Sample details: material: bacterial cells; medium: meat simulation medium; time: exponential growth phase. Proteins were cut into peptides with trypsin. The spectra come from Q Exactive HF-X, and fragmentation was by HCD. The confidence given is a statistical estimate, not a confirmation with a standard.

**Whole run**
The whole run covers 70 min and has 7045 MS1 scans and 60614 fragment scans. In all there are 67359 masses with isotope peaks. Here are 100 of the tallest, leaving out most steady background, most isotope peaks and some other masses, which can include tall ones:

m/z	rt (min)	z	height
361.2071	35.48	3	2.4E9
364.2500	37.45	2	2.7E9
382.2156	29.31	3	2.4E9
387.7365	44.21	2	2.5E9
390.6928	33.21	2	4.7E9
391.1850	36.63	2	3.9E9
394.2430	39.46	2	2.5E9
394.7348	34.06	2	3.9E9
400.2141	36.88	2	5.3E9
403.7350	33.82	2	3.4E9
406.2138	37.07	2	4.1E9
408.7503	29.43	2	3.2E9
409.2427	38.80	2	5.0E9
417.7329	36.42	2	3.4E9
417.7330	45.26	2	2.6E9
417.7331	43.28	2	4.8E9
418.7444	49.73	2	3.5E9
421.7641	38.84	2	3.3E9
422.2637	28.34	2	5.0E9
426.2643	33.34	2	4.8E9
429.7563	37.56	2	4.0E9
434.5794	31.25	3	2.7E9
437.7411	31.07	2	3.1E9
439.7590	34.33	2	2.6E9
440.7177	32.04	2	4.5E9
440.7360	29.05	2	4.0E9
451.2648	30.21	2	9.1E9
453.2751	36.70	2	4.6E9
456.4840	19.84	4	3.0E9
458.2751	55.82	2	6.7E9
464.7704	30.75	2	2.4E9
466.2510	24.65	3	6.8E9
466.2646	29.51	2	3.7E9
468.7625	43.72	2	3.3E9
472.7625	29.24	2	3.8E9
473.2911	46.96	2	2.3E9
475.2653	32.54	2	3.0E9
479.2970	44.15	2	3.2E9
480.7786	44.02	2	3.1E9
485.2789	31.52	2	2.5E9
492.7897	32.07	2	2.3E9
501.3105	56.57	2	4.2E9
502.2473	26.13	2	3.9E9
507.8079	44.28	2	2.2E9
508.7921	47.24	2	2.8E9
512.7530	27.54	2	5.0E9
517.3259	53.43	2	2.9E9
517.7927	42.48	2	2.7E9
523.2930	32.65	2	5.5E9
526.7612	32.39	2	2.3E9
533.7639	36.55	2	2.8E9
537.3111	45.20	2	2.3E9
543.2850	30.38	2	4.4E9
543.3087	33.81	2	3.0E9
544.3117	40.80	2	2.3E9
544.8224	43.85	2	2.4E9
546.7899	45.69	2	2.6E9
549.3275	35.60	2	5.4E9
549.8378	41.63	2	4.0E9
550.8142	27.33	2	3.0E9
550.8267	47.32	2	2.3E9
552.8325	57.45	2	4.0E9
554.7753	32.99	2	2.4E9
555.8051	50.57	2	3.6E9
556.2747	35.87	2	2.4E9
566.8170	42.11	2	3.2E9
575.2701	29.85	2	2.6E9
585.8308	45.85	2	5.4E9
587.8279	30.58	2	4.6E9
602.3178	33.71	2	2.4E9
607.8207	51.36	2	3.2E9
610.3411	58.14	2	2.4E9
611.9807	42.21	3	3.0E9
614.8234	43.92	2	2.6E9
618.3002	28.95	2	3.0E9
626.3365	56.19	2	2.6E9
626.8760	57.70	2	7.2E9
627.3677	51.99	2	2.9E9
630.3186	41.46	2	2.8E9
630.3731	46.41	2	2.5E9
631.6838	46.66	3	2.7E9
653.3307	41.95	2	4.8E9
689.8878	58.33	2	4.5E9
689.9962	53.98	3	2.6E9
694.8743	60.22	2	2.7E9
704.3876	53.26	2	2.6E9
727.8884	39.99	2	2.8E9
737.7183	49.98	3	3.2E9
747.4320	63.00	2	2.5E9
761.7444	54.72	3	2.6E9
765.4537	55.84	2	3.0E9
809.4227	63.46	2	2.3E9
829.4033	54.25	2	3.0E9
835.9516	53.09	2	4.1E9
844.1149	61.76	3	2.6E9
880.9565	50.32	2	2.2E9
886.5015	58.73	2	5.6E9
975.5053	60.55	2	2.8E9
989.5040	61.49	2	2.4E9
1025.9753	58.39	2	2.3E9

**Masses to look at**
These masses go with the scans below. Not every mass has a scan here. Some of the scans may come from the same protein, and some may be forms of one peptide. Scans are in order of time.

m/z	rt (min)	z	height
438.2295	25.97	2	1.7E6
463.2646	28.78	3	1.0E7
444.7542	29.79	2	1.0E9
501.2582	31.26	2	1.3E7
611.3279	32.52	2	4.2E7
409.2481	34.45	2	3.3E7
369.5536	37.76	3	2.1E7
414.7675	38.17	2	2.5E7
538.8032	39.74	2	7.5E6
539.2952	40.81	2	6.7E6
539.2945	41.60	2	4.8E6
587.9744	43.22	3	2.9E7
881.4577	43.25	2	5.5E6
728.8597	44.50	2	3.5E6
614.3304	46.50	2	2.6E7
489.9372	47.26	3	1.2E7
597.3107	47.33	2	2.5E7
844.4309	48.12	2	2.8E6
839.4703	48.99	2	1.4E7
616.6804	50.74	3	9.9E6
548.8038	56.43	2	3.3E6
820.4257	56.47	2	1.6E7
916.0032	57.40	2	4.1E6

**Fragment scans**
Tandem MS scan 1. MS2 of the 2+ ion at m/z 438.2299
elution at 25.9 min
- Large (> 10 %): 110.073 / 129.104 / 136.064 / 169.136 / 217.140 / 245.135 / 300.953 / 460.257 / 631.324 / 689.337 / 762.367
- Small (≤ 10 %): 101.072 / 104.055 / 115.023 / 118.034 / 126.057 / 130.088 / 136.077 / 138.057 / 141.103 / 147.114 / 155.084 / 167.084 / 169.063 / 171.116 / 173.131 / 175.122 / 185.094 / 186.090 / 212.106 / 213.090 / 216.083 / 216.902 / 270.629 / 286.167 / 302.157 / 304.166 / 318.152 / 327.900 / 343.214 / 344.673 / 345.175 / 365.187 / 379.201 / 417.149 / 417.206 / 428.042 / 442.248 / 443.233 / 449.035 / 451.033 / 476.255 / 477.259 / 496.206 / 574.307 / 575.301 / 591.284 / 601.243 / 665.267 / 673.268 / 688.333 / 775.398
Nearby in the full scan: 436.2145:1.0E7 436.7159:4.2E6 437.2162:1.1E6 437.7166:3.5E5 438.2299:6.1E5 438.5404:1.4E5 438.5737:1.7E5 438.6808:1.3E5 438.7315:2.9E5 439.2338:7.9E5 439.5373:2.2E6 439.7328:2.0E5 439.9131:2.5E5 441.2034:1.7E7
Marked peaks: 175.122 -> y1 +R, 460.257 -> y4 +PST, 574.307 -> y5 +N, 631.324 -> y6 +G, 762.367 -> y7 +M, 245.135 -> b2 +IM, 302.157 -> b3 +G, 442.248 -> y4-18, 443.233 -> y4-17, 217.140 -> a2, 167.084 -> PS-18 internal, 185.094 -> PS internal, 212.106 -> NP internal, 104.055 -> immonium M
First choice: IMGNPSTR 75%; anything else 25%
Protein: methylated-DNA--[protein]-cysteine S-methyltransferase (C122C_0704, A0A9Q3XVV0), if the peptide is right

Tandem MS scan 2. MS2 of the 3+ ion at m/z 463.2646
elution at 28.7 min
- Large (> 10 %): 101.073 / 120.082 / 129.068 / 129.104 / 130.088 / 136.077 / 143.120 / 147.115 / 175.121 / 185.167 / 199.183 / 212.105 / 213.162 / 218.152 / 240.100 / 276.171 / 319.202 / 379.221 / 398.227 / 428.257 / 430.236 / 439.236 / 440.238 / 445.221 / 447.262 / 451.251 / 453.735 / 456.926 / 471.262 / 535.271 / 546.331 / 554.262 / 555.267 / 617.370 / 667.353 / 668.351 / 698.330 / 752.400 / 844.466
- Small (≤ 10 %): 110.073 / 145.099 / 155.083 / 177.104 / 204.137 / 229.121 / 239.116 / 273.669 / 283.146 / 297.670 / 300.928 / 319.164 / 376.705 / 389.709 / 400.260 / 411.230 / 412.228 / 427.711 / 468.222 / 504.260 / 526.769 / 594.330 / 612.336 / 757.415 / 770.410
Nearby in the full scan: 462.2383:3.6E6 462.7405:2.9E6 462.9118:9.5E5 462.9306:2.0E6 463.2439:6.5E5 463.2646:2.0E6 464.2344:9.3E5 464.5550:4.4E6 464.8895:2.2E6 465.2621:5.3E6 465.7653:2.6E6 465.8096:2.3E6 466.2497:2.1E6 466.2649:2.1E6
Marked peaks: 147.115 -> y1 +K, 218.152 -> y2 +A, 319.202 -> y3 +T, 447.262 -> y4 +Q, 546.331 -> y5 +V, 273.669 -> y5^2, 617.370 -> y6 +A, 428.257 -> b4, 770.410 -> b8, 129.104 -> y1-18, 130.088 -> y1-17, 430.236 -> y4-17, 379.221 -> y8-18^2, 844.466 -> y9-18, 471.262 -> y10-18^2, 411.230 -> b4-17, 594.330 -> b6-18, 297.670 -> b6-18^2, 752.400 -> b8-18, 376.705 -> b8-18^2, 412.228 -> b9-18^2, 400.260 -> a4, 456.926 -> parent-18^3, 101.073 -> immonium Q
First choice: KIDAPSGTAVQTAK picked at isotope +1 99%
Protein: 4-hydroxy-tetrahydrodipicolinate reductase (dapB, A0A9Q3XUW8)

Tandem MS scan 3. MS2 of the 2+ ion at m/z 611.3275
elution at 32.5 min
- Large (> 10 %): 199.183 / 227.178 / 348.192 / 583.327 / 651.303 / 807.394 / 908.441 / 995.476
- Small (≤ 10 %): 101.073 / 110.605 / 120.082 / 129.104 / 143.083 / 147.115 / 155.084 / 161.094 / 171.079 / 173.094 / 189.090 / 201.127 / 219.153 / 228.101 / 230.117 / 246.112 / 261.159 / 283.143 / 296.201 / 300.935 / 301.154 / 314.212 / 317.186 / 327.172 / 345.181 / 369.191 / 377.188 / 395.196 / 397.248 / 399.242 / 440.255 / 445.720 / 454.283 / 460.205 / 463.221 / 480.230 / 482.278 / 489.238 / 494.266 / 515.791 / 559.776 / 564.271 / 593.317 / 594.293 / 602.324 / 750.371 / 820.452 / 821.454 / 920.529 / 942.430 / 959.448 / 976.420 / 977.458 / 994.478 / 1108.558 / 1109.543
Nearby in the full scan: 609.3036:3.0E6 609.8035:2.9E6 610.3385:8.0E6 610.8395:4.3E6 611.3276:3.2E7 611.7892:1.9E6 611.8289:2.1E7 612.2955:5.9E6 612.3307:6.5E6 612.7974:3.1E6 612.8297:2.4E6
Marked peaks: 147.115 -> y1 +K, 261.159 -> y2 +N, 348.192 -> y3 +S, 463.221 -> y4 +D, 564.271 -> y5 +T, 651.303 -> y6 +S, 750.371 -> y7 +V, 807.394 -> y8 +G, 908.441 -> y9 +T, 995.476 -> y10 +S, 1108.558 -> y11 +L, 227.178 -> b2 +LL, 314.212 -> b3 +S, 129.104 -> y1-18, 395.196 -> y8-18^2, 445.720 -> y9-18^2, 977.458 -> y10-18, 489.238 -> y10-18^2, 296.201 -> b3-18, 397.248 -> b4-18, 199.183 -> a2, 602.324 -> parent-18^2, 161.094 -> ST-28 internal, 171.079 -> ST-18 internal, 189.090 -> ST internal, 201.127 -> LS internal, 228.101 -> STG-18 internal, 246.112 -> STG internal, 345.181 -> STGV internal
First choice: LLSTGVSTDSNK 99%
Protein: Aerobic energy metabolism (C122C_1226, A0A9Q3SYN5)

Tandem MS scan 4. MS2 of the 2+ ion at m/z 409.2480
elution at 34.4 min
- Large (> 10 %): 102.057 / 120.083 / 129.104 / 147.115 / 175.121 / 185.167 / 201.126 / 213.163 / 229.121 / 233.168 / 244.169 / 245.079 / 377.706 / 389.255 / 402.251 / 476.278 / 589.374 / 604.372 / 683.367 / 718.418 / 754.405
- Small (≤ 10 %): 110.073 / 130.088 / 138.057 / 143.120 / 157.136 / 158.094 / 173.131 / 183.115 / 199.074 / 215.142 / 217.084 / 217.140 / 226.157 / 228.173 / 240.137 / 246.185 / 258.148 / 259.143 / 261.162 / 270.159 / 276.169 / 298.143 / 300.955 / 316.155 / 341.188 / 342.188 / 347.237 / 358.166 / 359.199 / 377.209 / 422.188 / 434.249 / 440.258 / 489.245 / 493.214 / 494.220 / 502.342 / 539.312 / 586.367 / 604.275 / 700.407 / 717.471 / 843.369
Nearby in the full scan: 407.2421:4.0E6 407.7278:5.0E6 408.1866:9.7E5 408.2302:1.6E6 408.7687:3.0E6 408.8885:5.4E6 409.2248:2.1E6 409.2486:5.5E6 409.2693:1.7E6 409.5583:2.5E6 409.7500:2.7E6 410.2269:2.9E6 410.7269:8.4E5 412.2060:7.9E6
Marked peaks: 175.121 -> y1 +R, 276.169 -> y2 +T, 389.255 -> y3 +I, 502.342 -> y4 +I, 589.374 -> y5 +S, 718.418 -> y6 +E, 229.121 -> b2 +VE, 316.155 -> b3 +S, 158.094 -> y1-17, 259.143 -> y2-17, 700.407 -> y6-18, 298.143 -> b3-18, 201.126 -> a2, 102.057 -> immonium E
First choice: VESIITR 99%
Protein: Transcriptional regulator, MarR family (C122C_1382, A0ABM9V709)

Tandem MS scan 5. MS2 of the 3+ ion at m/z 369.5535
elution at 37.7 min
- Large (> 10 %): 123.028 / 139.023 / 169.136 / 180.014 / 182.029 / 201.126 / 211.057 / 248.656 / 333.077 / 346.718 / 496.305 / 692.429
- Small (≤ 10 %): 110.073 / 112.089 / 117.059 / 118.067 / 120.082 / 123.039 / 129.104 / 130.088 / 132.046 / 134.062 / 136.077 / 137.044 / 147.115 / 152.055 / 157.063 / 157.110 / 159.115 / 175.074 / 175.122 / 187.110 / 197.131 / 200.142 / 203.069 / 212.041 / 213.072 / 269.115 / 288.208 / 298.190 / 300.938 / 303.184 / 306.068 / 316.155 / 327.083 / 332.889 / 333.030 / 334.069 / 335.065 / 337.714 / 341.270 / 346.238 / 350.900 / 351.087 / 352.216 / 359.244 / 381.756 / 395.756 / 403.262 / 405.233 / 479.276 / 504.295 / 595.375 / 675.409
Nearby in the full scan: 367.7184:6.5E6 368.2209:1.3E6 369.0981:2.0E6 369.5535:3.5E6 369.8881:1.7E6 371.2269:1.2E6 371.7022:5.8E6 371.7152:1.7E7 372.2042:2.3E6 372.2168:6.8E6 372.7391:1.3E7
Marked peaks: 175.122 -> y1 +R, 288.208 -> y2 +L, 359.244 -> y3 +A, 496.305 -> y4 +H, 248.656 -> y4^2, 595.375 -> y5 +V, 298.190 -> y5^2, 692.429 -> y6 +P, 346.718 -> y6^2, 403.262 -> y7^2 +I, 504.295 -> y9^2 +SD, 187.110 -> b2 +VS, 157.110 -> y1-18, 479.276 -> y4-17, 675.409 -> y6-17, 159.115 -> a2, 316.155 -> SDI internal, 110.073 -> immonium H, 112.089 -> immonium R-17
First choice: VSDIPVHALR 99%
Protein: 4-hydroxy-tetrahydrodipicolinate reductase (dapB, A0A9Q3XUW8)

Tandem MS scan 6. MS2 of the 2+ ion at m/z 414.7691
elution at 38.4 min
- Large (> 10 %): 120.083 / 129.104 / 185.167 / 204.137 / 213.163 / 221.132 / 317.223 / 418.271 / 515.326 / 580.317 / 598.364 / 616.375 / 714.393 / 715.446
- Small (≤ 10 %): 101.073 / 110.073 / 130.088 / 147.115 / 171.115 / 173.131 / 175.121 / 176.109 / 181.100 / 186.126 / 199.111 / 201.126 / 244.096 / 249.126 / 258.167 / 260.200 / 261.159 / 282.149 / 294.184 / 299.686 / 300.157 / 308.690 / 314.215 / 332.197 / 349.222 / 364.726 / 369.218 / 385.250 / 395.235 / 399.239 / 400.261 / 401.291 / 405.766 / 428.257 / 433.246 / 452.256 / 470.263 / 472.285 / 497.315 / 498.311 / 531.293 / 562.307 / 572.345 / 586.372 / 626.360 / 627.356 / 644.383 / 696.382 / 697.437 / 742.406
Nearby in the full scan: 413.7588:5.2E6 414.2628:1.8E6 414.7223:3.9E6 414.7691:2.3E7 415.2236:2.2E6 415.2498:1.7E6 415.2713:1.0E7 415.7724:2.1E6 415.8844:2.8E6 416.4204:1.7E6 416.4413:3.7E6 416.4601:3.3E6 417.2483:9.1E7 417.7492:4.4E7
Marked peaks: 147.115 -> y1 +K, 204.137 -> y2 +G, 317.223 -> y3 +L, 418.271 -> y4 +T, 515.326 -> y5 +P, 258.167 -> y5^2, 616.375 -> y6 +T, 308.690 -> y6^2, 715.446 -> y7 +V, 213.163 -> b2 +IV, 314.215 -> b3 +T, 129.104 -> y1-18, 130.088 -> y1-17, 186.126 -> y2-18, 400.261 -> y4-18, 201.126 -> y4-17^2, 497.315 -> y5-18, 598.364 -> y6-18, 299.686 -> y6-18^2, 697.437 -> y7-18, 349.222 -> y7-18^2, 185.167 -> a2, 405.766 -> parent-18^2, 171.115 -> LG internal, 181.100 -> TP-18 internal, 199.111 -> TP internal, 282.149 -> TPT-18 internal, 300.157 -> TPT internal, 369.218 -> PTLG internal
First choice: IVTPTLGK 99%
Protein: Aerobic energy metabolism (C122C_1226, A0A9Q3SYN5)
Likely also present: TFFTAGGK, charge 2, m/z 414.72; its peaks: 249.126 -> b2, 261.159 -> y3, 332.197 -> y4, 433.246 -> y5, 580.317 -> y6

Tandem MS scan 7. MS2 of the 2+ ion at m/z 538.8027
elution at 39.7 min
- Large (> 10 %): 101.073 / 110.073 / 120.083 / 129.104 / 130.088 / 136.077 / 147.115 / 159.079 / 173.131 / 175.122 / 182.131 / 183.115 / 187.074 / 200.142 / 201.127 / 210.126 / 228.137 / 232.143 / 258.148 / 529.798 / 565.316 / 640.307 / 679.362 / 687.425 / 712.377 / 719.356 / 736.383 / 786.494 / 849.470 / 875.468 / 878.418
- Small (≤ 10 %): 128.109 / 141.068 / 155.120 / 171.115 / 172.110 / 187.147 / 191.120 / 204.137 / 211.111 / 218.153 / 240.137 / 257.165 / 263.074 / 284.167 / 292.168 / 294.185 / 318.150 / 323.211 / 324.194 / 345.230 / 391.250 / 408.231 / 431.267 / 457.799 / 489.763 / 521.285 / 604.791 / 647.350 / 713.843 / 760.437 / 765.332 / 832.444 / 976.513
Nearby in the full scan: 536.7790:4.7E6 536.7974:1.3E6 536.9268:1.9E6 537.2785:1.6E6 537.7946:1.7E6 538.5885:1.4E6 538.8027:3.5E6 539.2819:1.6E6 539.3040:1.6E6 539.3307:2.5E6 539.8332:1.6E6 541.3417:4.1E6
Marked peaks: 175.122 -> y1 +R, 232.143 -> y2 +G, 345.230 -> y3 +L, 565.316 -> y5 +GY, 679.362 -> y6 +N, 736.383 -> y7 +G, 849.470 -> y8 +I, 228.137 -> b2 +QV, 719.356 -> y7-17, 832.444 -> y8-17, 210.126 -> b2-18, 211.111 -> b2-17, 323.211 -> b3-18, 324.194 -> b3-17, 101.073 -> a1, 200.142 -> a2, 529.798 -> parent-18^2, 171.115 -> IG internal, 136.077 -> immonium Y
First choice: QVIGNGYLGR 99%
Protein: Aerobic energy metabolism (C122C_1226, A0A9Q3SYN5)

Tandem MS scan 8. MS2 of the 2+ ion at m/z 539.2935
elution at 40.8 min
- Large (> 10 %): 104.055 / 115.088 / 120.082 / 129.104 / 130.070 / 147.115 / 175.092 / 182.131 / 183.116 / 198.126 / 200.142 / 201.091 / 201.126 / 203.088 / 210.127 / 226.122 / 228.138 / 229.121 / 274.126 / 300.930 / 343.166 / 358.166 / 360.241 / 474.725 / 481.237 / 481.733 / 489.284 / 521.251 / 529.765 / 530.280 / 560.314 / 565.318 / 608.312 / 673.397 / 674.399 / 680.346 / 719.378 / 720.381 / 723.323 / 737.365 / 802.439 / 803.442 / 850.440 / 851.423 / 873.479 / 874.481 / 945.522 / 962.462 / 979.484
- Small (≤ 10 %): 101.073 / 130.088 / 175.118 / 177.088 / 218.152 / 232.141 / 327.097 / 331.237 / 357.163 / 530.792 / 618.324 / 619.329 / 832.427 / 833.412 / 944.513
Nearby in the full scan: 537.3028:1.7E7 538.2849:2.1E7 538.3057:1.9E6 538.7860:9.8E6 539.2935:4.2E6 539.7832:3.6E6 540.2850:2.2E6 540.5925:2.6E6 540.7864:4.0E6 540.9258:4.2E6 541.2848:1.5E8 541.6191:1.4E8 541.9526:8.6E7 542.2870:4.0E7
Against scan 7, this peptide measures about 0.98 Da heavier. The peaks in common include that scan's b2, y1, y2 and y5. Shifted by that mass: that scan's y6 to 680.346, y7 to 737.365, y8 to 850.440.
Marked peaks: 175.118 -> y1 +R, 232.141 -> y2 +G, 565.318 -> y5 +GYL, 680.346 -> y6 +N(deam), 737.365 -> y7 +G, 850.440 -> y8 +I, 228.138 -> b2 +QV, 833.412 -> y8-17, 210.127 -> b2-18, 101.073 -> a1, 200.142 -> a2, 530.280 -> parent-18^2
First choice: QVIGN(deam)GYLGR 99%
Protein: Aerobic energy metabolism (C122C_1226, A0A9Q3SYN5)

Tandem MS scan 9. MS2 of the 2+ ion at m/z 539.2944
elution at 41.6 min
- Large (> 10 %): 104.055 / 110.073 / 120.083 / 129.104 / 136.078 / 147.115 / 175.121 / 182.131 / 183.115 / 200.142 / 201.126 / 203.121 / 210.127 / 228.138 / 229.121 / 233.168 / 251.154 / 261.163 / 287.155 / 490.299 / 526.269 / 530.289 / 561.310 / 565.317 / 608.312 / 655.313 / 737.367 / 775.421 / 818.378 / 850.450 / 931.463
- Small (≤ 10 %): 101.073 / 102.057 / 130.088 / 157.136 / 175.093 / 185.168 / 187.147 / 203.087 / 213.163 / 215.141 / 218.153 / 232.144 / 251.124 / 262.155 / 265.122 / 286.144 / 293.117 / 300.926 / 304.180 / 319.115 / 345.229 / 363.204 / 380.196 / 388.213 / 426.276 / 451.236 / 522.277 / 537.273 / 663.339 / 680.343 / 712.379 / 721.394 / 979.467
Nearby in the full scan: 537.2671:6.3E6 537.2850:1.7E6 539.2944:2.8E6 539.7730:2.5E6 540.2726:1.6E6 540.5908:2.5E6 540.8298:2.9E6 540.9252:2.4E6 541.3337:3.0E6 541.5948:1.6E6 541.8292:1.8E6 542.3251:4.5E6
The same precursor as scan 8. Recurring here: that scan's b2, y1, y2, y5, y6, y7 and y8.
Marked peaks: 175.121 -> y1 +R, 232.144 -> y2 +G, 345.229 -> y3 +L, 565.317 -> y5 +GY, 680.343 -> y6 +N(deam), 737.367 -> y7 +G, 850.450 -> y8 +I, 228.138 -> b2 +QV, 210.127 -> b2-18, 101.073 -> a1, 200.142 -> a2, 530.289 -> parent-18^2, 286.144 -> IGN(deam) internal, 136.078 -> immonium Y
First choice: QVIGN(deam)GYLGR 99%
Protein: Aerobic energy metabolism (C122C_1226, A0A9Q3SYN5)

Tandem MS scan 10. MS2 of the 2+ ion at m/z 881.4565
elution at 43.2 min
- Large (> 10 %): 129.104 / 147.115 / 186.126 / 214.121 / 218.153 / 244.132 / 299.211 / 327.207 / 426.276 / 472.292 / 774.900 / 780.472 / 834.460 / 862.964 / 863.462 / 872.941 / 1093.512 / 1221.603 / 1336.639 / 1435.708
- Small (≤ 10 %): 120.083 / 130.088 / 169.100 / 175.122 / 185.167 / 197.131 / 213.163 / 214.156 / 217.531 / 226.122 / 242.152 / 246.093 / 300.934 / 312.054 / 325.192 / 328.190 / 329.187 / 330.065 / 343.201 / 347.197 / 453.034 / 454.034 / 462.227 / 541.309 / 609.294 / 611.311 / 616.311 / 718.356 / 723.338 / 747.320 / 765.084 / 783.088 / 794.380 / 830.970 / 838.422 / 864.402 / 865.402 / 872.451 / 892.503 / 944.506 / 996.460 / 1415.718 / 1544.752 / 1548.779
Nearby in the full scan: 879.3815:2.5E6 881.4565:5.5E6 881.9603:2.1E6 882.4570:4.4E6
Marked peaks: 147.115 -> y1 +K, 218.153 -> y2 +A, 347.197 -> y3 +E, 462.227 -> y4 +D, 609.294 -> y5 +F, 723.338 -> y6 +N, 794.380 -> y7 +A, 996.460 -> y9 +MA, 1093.512 -> y10 +P, 1221.603 -> y11 +K, 611.311 -> y11^2, 1336.639 -> y12 +D, 1435.708 -> y13 +V, 718.356 -> y13^2, 1548.779 -> y14 +L, 774.900 -> y14^2, 214.121 -> b2 +NV, 327.207 -> b3 +L, 426.276 -> b4 +V, 541.309 -> b5 +D, 1415.718 -> b13, 1544.752 -> b14 +E, 129.104 -> y1-18, 130.088 -> y1-17, 329.187 -> y3-18, 186.126 -> a2, 299.211 -> a3, 872.451 -> parent-18^2, 872.941 -> parent-17^2, 185.167 -> VL-28 internal, 213.163 -> VL internal, 244.132 -> DK internal, 328.190 -> LVD internal, 343.201 -> VDK internal, 120.083 -> immonium F
First choice: NVLVDKPMAANFDEAK 99%
Protein: Aerobic energy metabolism (C122C_1226, A0A9Q3SYN5)

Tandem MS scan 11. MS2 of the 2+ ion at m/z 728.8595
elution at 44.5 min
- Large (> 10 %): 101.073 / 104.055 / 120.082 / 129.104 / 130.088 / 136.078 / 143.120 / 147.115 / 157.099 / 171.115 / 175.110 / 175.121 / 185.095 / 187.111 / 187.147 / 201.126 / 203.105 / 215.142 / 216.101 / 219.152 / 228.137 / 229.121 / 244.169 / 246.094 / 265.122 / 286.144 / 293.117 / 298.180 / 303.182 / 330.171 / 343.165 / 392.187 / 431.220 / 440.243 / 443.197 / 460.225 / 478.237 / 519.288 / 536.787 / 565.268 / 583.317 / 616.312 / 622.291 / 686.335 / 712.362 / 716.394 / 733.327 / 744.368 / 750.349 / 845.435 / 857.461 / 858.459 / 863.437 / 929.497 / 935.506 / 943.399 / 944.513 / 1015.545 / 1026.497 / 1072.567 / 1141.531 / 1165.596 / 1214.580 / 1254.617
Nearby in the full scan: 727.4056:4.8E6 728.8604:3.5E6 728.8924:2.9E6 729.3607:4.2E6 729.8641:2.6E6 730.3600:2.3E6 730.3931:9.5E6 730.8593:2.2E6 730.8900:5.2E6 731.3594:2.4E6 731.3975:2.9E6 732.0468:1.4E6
Marked peaks: none made
First choice: no reliable match

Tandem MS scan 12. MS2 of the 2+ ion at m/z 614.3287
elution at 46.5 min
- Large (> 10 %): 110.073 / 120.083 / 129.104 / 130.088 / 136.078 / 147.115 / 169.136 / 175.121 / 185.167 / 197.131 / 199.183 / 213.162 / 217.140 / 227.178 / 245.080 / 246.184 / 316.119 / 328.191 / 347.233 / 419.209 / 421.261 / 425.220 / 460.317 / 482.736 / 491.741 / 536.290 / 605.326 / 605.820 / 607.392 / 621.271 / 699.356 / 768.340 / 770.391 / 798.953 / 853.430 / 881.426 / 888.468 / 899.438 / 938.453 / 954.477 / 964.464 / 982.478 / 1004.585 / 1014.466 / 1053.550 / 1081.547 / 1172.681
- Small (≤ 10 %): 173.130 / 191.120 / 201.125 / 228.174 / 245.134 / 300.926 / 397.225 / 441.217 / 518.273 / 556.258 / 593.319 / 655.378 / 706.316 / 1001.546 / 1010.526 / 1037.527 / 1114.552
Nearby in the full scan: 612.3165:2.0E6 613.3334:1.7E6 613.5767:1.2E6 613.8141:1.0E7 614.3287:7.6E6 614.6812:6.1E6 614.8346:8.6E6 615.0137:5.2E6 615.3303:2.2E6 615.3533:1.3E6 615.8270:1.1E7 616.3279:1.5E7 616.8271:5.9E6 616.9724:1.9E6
Marked peaks: 147.115 -> y1 +K, 246.184 -> y2 +V, 347.233 -> y3 +T, 460.317 -> y4 +L, 607.392 -> y5 +F, 419.209 -> b3 +RFD, 621.271 -> b5 +SD, 768.340 -> b6 +F, 881.426 -> b7 +L, 441.217 -> b7^2, 982.478 -> b8 +T, 491.741 -> b8^2, 1081.547 -> b9 +V, 129.104 -> y1-18, 130.088 -> y1-17, 228.174 -> y2-18, 964.464 -> b8-18, 482.736 -> b8-18^2, 853.430 -> a7, 954.477 -> a8, 1053.550 -> a9, 605.326 -> parent-18^2, 605.820 -> parent-17^2, 120.083 -> immonium F
First choice: RFDSDFLTVK 99%
Protein: Aerobic energy metabolism (C122C_1226, A0A9Q3SYN5)

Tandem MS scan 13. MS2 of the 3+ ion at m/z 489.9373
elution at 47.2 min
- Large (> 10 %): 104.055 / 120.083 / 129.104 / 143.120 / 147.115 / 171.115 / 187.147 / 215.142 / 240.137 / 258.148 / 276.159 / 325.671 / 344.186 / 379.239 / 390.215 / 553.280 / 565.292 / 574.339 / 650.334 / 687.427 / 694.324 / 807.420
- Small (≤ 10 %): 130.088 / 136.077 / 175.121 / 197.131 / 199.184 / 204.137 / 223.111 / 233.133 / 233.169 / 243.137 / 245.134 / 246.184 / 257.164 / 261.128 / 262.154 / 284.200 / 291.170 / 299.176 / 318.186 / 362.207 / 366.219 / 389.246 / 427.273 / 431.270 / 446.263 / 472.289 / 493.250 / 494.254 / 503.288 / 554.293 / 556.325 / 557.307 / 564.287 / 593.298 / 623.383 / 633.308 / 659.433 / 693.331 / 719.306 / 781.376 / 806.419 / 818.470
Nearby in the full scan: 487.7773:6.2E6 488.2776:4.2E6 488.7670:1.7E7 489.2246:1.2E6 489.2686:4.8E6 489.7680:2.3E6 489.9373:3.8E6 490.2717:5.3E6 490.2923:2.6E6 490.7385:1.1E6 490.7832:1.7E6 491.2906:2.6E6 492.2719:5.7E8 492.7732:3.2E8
Marked peaks: 175.121 -> y1 +R, 262.154 -> y2 +S, 390.215 -> y3 +Q, 553.280 -> y4 +Y, 650.334 -> y5 +P, 325.671 -> y5^2, 781.376 -> y6 +M, 257.164 -> b2 +KQ, 427.273 -> b4 +GL, 574.339 -> b5 +F, 687.427 -> b6 +I, 818.470 -> b7 +M, 633.308 -> y5-17, 240.137 -> b2-17, 659.433 -> a6, 233.133 -> PY-28 internal, 245.134 -> IM internal, 261.128 -> PY internal, 299.176 -> QGL internal, 318.186 -> GLF internal, 431.270 -> GLFI internal, 104.055 -> immonium M, 120.083 -> immonium F, 136.077 -> immonium Y
First choice: KQGLFIMPYQSR 99%
Protein: a variant or close relative of Aerobic energy metabolism (C122C_1226, A0A9Q3SYN5)
Likely also present: GLLEAMASGK, charge 2, m/z 488.77; its peaks: 147.115 -> y1, 171.115 -> b2, 204.137 -> y2, 284.200 -> b3, 291.170 -> y3, 362.207 -> y4, 493.250 -> y5, 564.287 -> y6, 693.331 -> y7, 806.419 -> y8

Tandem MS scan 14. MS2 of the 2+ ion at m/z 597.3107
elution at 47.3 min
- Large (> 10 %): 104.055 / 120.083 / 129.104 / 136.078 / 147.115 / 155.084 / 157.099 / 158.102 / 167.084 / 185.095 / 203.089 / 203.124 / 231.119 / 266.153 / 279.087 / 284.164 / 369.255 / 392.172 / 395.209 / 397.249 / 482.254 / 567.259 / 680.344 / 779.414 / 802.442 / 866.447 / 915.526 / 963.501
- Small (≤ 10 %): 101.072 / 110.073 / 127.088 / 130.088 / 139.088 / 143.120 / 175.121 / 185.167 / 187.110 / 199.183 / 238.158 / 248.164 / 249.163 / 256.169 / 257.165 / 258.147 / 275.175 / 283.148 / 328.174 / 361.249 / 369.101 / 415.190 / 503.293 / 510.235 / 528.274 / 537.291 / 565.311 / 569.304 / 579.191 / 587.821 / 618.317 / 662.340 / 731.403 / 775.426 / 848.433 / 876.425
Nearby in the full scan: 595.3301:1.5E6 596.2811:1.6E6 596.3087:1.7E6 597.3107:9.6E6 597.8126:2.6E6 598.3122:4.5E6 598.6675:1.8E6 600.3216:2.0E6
Marked peaks: 175.121 -> y1 +R, 395.209 -> y3 +YG, 510.235 -> y4 +D, 567.259 -> y5 +G, 680.344 -> y6 +L, 779.414 -> y7 +V, 866.447 -> y8 +S, 963.501 -> y9 +P, 482.254 -> y9^2, 231.119 -> b2 +MV, 328.174 -> b3 +P, 662.340 -> y6-18, 848.433 -> y8-18, 203.124 -> a2, 157.099 -> PS-28 internal, 167.084 -> PS-18 internal, 185.095 -> PS internal, 187.110 -> SV internal, 266.153 -> VPS-18 internal, 284.164 -> VPS internal, 397.249 -> PSVL internal, 569.304 -> PSVLGD internal, 104.055 -> immonium M, 136.078 -> immonium Y
First choice: MVPSVLGDYGR 99%
Protein: Aerobic energy metabolism (C122C_1226, A0A9Q3SYN5)

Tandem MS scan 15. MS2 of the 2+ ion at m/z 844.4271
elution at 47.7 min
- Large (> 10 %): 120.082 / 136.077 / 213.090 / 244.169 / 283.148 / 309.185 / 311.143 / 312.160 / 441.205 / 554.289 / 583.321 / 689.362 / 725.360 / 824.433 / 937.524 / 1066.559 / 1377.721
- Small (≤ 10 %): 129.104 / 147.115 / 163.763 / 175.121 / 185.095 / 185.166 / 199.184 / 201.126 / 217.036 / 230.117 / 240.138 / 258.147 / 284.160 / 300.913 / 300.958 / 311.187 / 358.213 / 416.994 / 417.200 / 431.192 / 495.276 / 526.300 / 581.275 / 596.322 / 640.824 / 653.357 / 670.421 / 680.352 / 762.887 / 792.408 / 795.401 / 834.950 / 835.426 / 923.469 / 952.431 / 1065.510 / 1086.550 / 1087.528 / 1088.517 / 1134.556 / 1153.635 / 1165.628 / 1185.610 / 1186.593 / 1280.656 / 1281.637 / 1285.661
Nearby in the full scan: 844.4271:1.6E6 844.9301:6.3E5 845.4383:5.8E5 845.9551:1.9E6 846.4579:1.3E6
Marked peaks: 147.115 -> y1 +K, 244.169 -> y2 +P, 358.213 -> y3 +N, 495.276 -> y4 +H, 596.322 -> y5 +T, 725.360 -> y6 +E, 824.433 -> y7 +V, 937.524 -> y8 +I, 1066.559 -> y9 +E, 1165.628 -> y10 +V, 583.321 -> y10^2, 1280.656 -> y11 +D, 640.824 -> y11^2, 1377.721 -> y12 +P, 689.362 -> y12^2, 762.887 -> y13^2 +F, 311.143 -> b2 +YF, 129.104 -> y1-18, 680.352 -> y12-18^2, 283.148 -> a2, 835.426 -> parent-18^2, 185.095 -> PD-28 internal, 213.090 -> PD internal, 312.160 -> PDV internal, 441.205 -> PDVE internal, 554.289 -> PDVEI internal, 653.357 -> PDVEIV internal, 120.082 -> immonium F, 136.077 -> immonium Y
First choice: YFPDVEIVETHNPK 90%
Protein: 4-hydroxy-tetrahydrodipicolinate reductase (dapB, A0A9Q3XUW8)

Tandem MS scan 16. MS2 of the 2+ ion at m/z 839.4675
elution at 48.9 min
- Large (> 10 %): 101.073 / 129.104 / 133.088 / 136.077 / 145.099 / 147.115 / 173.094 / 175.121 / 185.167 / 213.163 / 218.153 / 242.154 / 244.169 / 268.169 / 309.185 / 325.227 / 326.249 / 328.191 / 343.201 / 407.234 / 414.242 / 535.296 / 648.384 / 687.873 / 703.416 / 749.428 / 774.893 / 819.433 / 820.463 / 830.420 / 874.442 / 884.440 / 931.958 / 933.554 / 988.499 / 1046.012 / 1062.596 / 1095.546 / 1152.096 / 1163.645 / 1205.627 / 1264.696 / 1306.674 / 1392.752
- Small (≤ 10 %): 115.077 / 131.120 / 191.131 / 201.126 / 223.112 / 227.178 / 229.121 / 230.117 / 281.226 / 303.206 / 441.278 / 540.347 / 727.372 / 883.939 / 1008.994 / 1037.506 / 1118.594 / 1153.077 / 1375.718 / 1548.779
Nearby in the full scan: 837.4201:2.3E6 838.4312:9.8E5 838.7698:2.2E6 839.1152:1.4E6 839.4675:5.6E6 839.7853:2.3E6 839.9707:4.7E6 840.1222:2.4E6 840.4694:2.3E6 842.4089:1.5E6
Marked peaks: 147.115 -> y1 +K, 244.169 -> y2 +P, 407.234 -> y3 +Y, 535.296 -> y4 +Q, 648.384 -> y5 +I, 749.428 -> y6 +T, 820.463 -> y7 +A, 933.554 -> y8 +L, 1062.596 -> y9 +E, 1163.645 -> y10 +T, 1264.696 -> y11 +T, 1392.752 -> y12 +Q, 173.094 -> b2 +AT, 414.242 -> b4 +IQ, 129.104 -> y1-18, 1375.718 -> y12-17, 687.873 -> y12-18^2, 268.169 -> b3-18, 727.372 -> b7-18, 145.099 -> a2, 343.201 -> TIQ internal, 101.073 -> immonium Q, 136.077 -> immonium Y
First choice: ATIQTTELATIQYPK 99%
Protein: Aerobic energy metabolism (C122C_1226, A0A9Q3SYN5)
Likely also present: VLLVDIDAQGNATSGSGVDKSELAR, charge 3, m/z 839.12; its peaks: 175.121 -> y1, 213.163 -> b2, 326.249 -> b3, 540.347 -> b5, 703.416 -> y6, 1118.594 -> y11, 1205.627 -> y12, 1306.674 -> y13, 1548.779 -> y16

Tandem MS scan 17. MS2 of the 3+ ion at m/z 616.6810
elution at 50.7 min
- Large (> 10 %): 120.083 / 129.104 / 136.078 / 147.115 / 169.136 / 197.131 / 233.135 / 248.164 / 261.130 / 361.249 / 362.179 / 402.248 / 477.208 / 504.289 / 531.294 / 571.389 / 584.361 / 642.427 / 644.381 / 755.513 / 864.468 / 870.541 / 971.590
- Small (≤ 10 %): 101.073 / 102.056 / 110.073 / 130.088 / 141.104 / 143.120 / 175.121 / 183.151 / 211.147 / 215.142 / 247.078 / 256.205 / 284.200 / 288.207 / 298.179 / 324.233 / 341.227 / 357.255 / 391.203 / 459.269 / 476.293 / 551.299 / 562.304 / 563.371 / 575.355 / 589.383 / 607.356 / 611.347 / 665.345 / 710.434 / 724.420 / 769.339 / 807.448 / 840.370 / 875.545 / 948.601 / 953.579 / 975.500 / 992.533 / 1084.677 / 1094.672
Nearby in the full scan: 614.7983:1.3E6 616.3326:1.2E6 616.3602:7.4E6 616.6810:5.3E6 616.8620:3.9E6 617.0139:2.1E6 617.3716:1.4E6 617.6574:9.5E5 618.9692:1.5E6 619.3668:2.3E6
Marked peaks: 175.121 -> y1 +R, 402.248 -> y3 +QV, 531.294 -> y4 +E, 644.381 -> y5 +L, 807.448 -> y6 +Y, 864.468 -> y7 +G, 992.533 -> y8 +Q, 975.500 -> y8-17, 710.434 -> b6-17, 101.073 -> a1, 102.056 -> immonium E, 120.083 -> immonium F, 136.078 -> immonium Y
First choice: QLKPLFEQGYLEQVR 99%
Protein: Transcriptional regulator, MarR family (C122C_1382, A0ABM9V709)
Likely also present: M(ox)LTDIAPIITK, charge 2, m/z 616.36; its peaks: 147.115 -> y1, 248.164 -> y2, 261.130 -> b2, 361.249 -> y3, 362.179 -> b3, 477.208 -> b4, 571.389 -> y5, 642.427 -> y6, 755.513 -> y7, 870.541 -> y8, 971.590 -> y9, 1084.677 -> y10

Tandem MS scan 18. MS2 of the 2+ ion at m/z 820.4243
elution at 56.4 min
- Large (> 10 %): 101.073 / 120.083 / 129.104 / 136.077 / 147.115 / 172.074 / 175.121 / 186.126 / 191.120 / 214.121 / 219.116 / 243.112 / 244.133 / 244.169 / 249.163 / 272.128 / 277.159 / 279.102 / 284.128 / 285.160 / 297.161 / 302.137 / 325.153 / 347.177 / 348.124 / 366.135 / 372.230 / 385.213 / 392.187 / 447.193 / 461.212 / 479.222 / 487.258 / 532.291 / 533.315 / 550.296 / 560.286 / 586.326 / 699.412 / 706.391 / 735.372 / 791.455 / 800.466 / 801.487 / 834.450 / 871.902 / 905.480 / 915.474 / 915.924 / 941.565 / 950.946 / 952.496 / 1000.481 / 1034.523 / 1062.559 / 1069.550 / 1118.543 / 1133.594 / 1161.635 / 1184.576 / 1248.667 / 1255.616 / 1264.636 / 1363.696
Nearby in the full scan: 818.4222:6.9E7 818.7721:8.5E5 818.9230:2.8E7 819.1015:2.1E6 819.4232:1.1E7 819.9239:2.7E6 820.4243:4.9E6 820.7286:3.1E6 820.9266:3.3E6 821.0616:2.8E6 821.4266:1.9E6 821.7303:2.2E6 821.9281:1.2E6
Marked peaks: 147.115 -> y1 +K, 244.169 -> y2 +P, 372.230 -> y4 +GA, 487.258 -> y5 +N(deam), 586.326 -> y6 +V, 699.412 -> y7 +L, 800.466 -> y8 +T, 1062.559 -> y10 +FD, 1161.635 -> y11 +V, 1248.667 -> y12 +S, 1363.696 -> y13 +D, 277.159 -> b2 +IY, 392.187 -> b3 +D, 479.222 -> b4 +S, 129.104 -> y1-18, 461.212 -> b4-18, 560.286 -> b5-18, 249.163 -> a2, 272.128 -> VN(deam)G internal, 279.102 -> YD internal, 284.128 -> DSV-18 internal, 302.137 -> DSV internal, 348.124 -> YDS-18 internal, 366.135 -> YDS internal, 385.213 -> LVN(deam)G internal, 120.083 -> immonium F, 136.077 -> immonium Y
First choice: IYDSVFDTLVN(deam)GAPK 99%
Protein: Aerobic energy metabolism (C122C_1226, A0A9Q3SYN5)

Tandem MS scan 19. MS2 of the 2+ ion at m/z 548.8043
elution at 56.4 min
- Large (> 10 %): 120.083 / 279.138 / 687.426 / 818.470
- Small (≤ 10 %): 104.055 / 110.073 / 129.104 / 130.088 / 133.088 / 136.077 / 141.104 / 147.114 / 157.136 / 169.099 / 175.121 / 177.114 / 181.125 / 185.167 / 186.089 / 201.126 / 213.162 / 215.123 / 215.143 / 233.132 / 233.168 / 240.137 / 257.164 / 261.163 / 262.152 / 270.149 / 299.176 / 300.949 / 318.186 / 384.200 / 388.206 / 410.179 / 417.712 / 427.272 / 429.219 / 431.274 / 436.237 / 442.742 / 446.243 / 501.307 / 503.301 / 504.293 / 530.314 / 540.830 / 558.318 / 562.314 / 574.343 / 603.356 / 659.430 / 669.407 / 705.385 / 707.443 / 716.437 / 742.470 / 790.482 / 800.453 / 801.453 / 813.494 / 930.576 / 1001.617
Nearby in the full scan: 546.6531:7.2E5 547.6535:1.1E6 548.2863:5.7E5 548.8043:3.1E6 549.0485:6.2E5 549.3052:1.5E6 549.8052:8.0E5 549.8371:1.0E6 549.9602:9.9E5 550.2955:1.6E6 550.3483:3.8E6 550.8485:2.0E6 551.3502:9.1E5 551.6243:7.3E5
Against scan 13, this peptide measures about 371.20 Da lighter. The peaks in common include that scan's b2, b4, b5, b6 and b7. Shifted by that mass: scan 13's y5 to 279.138 (y2 here), y6 to 410.179 (y3 here).
Marked peaks: 279.138 -> y2 +PY, 410.179 -> y3 +M, 257.164 -> b2 +KQ, 427.272 -> b4 +GL, 574.343 -> b5 +F, 687.426 -> b6 +I, 818.470 -> b7 +M, 240.137 -> b2-17, 800.453 -> b7-18, 659.430 -> a6, 186.089 -> QG internal, 233.168 -> LF-28 internal, 261.163 -> LF internal, 299.176 -> QGL internal, 318.186 -> GLF internal, 431.274 -> GLFI internal, 446.243 -> QGLF internal, 104.055 -> immonium M, 120.083 -> immonium F, 136.077 -> immonium Y
First choice: KQGLFIMPY 98%
Protein: a variant or close relative of Aerobic energy metabolism (C122C_1226, A0A9Q3SYN5)

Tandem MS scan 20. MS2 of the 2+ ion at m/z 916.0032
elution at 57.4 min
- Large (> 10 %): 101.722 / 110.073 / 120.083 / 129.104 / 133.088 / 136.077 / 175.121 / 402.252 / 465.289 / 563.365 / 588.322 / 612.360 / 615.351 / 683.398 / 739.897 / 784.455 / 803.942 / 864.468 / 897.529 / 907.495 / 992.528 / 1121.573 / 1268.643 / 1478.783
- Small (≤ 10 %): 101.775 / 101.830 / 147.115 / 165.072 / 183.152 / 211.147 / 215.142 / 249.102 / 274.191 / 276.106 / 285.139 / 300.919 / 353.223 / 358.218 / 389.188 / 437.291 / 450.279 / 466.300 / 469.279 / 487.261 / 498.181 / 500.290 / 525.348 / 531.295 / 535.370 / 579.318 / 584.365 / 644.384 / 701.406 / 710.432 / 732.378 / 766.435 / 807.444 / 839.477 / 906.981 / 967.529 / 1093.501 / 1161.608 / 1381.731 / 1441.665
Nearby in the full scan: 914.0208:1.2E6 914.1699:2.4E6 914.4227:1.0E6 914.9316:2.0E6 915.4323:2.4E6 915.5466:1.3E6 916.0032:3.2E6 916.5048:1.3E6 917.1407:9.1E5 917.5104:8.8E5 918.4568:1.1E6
Relative to scan 17, this peptide measures about 17.03 Da lighter. The peaks in common include that scan's y1, y3, y4, y5, y6, y7 and y8.
Marked peaks: 175.121 -> y1 +R, 274.191 -> y2 +V, 402.252 -> y3 +Q, 531.295 -> y4 +E, 644.384 -> y5 +L, 807.444 -> y6 +Y, 864.468 -> y7 +G, 992.528 -> y8 +Q, 1121.573 -> y9 +E, 1268.643 -> y10 +F, 1381.731 -> y11 +L, 1478.783 -> y12 +P, 739.897 -> y12^2, 803.942 -> y13^2 +K, 353.223 -> b3 +(pyro)-QLK, 450.279 -> b4 +P, 563.365 -> b5 +L, 710.432 -> b6 +F, 839.477 -> b7 +E, 967.529 -> b8 +Q, 535.370 -> a5, 907.495 -> parent-17^2, 183.152 -> PL-28 internal, 211.147 -> PL internal, 358.218 -> PLF internal, 487.261 -> PLFE internal, 120.083 -> immonium F, 136.077 -> immonium Y
First choice: (pyro)-QLKPLFEQGYLEQVR 99%
Protein: Transcriptional regulator, MarR family (C122C_1382, A0ABM9V709)

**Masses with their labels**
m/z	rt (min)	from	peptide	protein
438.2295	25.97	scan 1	IMGNPSTR (uncertain)	methylated-DNA--[protein]-cysteine S-methyltransferase (A0A9Q3XVV0), if the peptide is right
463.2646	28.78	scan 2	KIDAPSGTAVQTAK picked at isotope +1	dapB
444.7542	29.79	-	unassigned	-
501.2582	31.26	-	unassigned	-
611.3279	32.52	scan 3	LLSTGVSTDSNK	Aerobic energy metabolism (A0A9Q3SYN5)
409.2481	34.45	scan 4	VESIITR	Transcriptional regulator, MarR family (A0ABM9V709)
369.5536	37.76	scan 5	VSDIPVHALR	dapB
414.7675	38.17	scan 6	IVTPTLGK	Aerobic energy metabolism (A0A9Q3SYN5)
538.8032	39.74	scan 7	QVIGNGYLGR	Aerobic energy metabolism (A0A9Q3SYN5)
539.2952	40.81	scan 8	QVIGN(deam)GYLGR	Aerobic energy metabolism (A0A9Q3SYN5)
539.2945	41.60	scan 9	QVIGN(deam)GYLGR	Aerobic energy metabolism (A0A9Q3SYN5)
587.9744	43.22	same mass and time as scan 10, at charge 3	NVLVDKPMAANFDEAK	Aerobic energy metabolism (A0A9Q3SYN5)
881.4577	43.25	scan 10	NVLVDKPMAANFDEAK	Aerobic energy metabolism (A0A9Q3SYN5)
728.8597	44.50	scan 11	unassigned	-
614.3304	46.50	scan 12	RFDSDFLTVK	Aerobic energy metabolism (A0A9Q3SYN5)
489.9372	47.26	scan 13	KQGLFIMPYQSR	a variant or close relative of Aerobic energy metabolism (A0A9Q3SYN5)
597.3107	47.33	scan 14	MVPSVLGDYGR	Aerobic energy metabolism (A0A9Q3SYN5)
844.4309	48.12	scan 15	YFPDVEIVETHNPK	dapB
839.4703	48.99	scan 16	ATIQTTELATIQYPK	Aerobic energy metabolism (A0A9Q3SYN5)
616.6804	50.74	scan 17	QLKPLFEQGYLEQVR	Transcriptional regulator, MarR family (A0ABM9V709)
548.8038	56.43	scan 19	KQGLFIMPY	a variant or close relative of Aerobic energy metabolism (A0A9Q3SYN5)
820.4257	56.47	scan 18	IYDSVFDTLVN(deam)GAPK	Aerobic energy metabolism (A0A9Q3SYN5)
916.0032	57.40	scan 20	(pyro)-QLKPLFEQGYLEQVR	Transcriptional regulator, MarR family (A0ABM9V709)

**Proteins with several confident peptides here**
- Scans 2, 5 and 15: 3 peptides of 4-hydroxy-tetrahydrodipicolinate reductase (dapB, A0A9Q3XUW8). These scans cover residues 126-153 and 176-185 of its 241 residues.
- Scans 3, 6, 7, 8, 9, 10, 12, 13, 14, 16, 18 and 19: 10 peptides of Aerobic energy metabolism (C122C_1226, A0A9Q3SYN5) or of its close relatives.
- Scans 4, 17 and 20: 2 peptides of Transcriptional regulator, MarR family (C122C_1382, A0ABM9V709). These scans cover residues 73-87 and 106-112 of its 154 residues.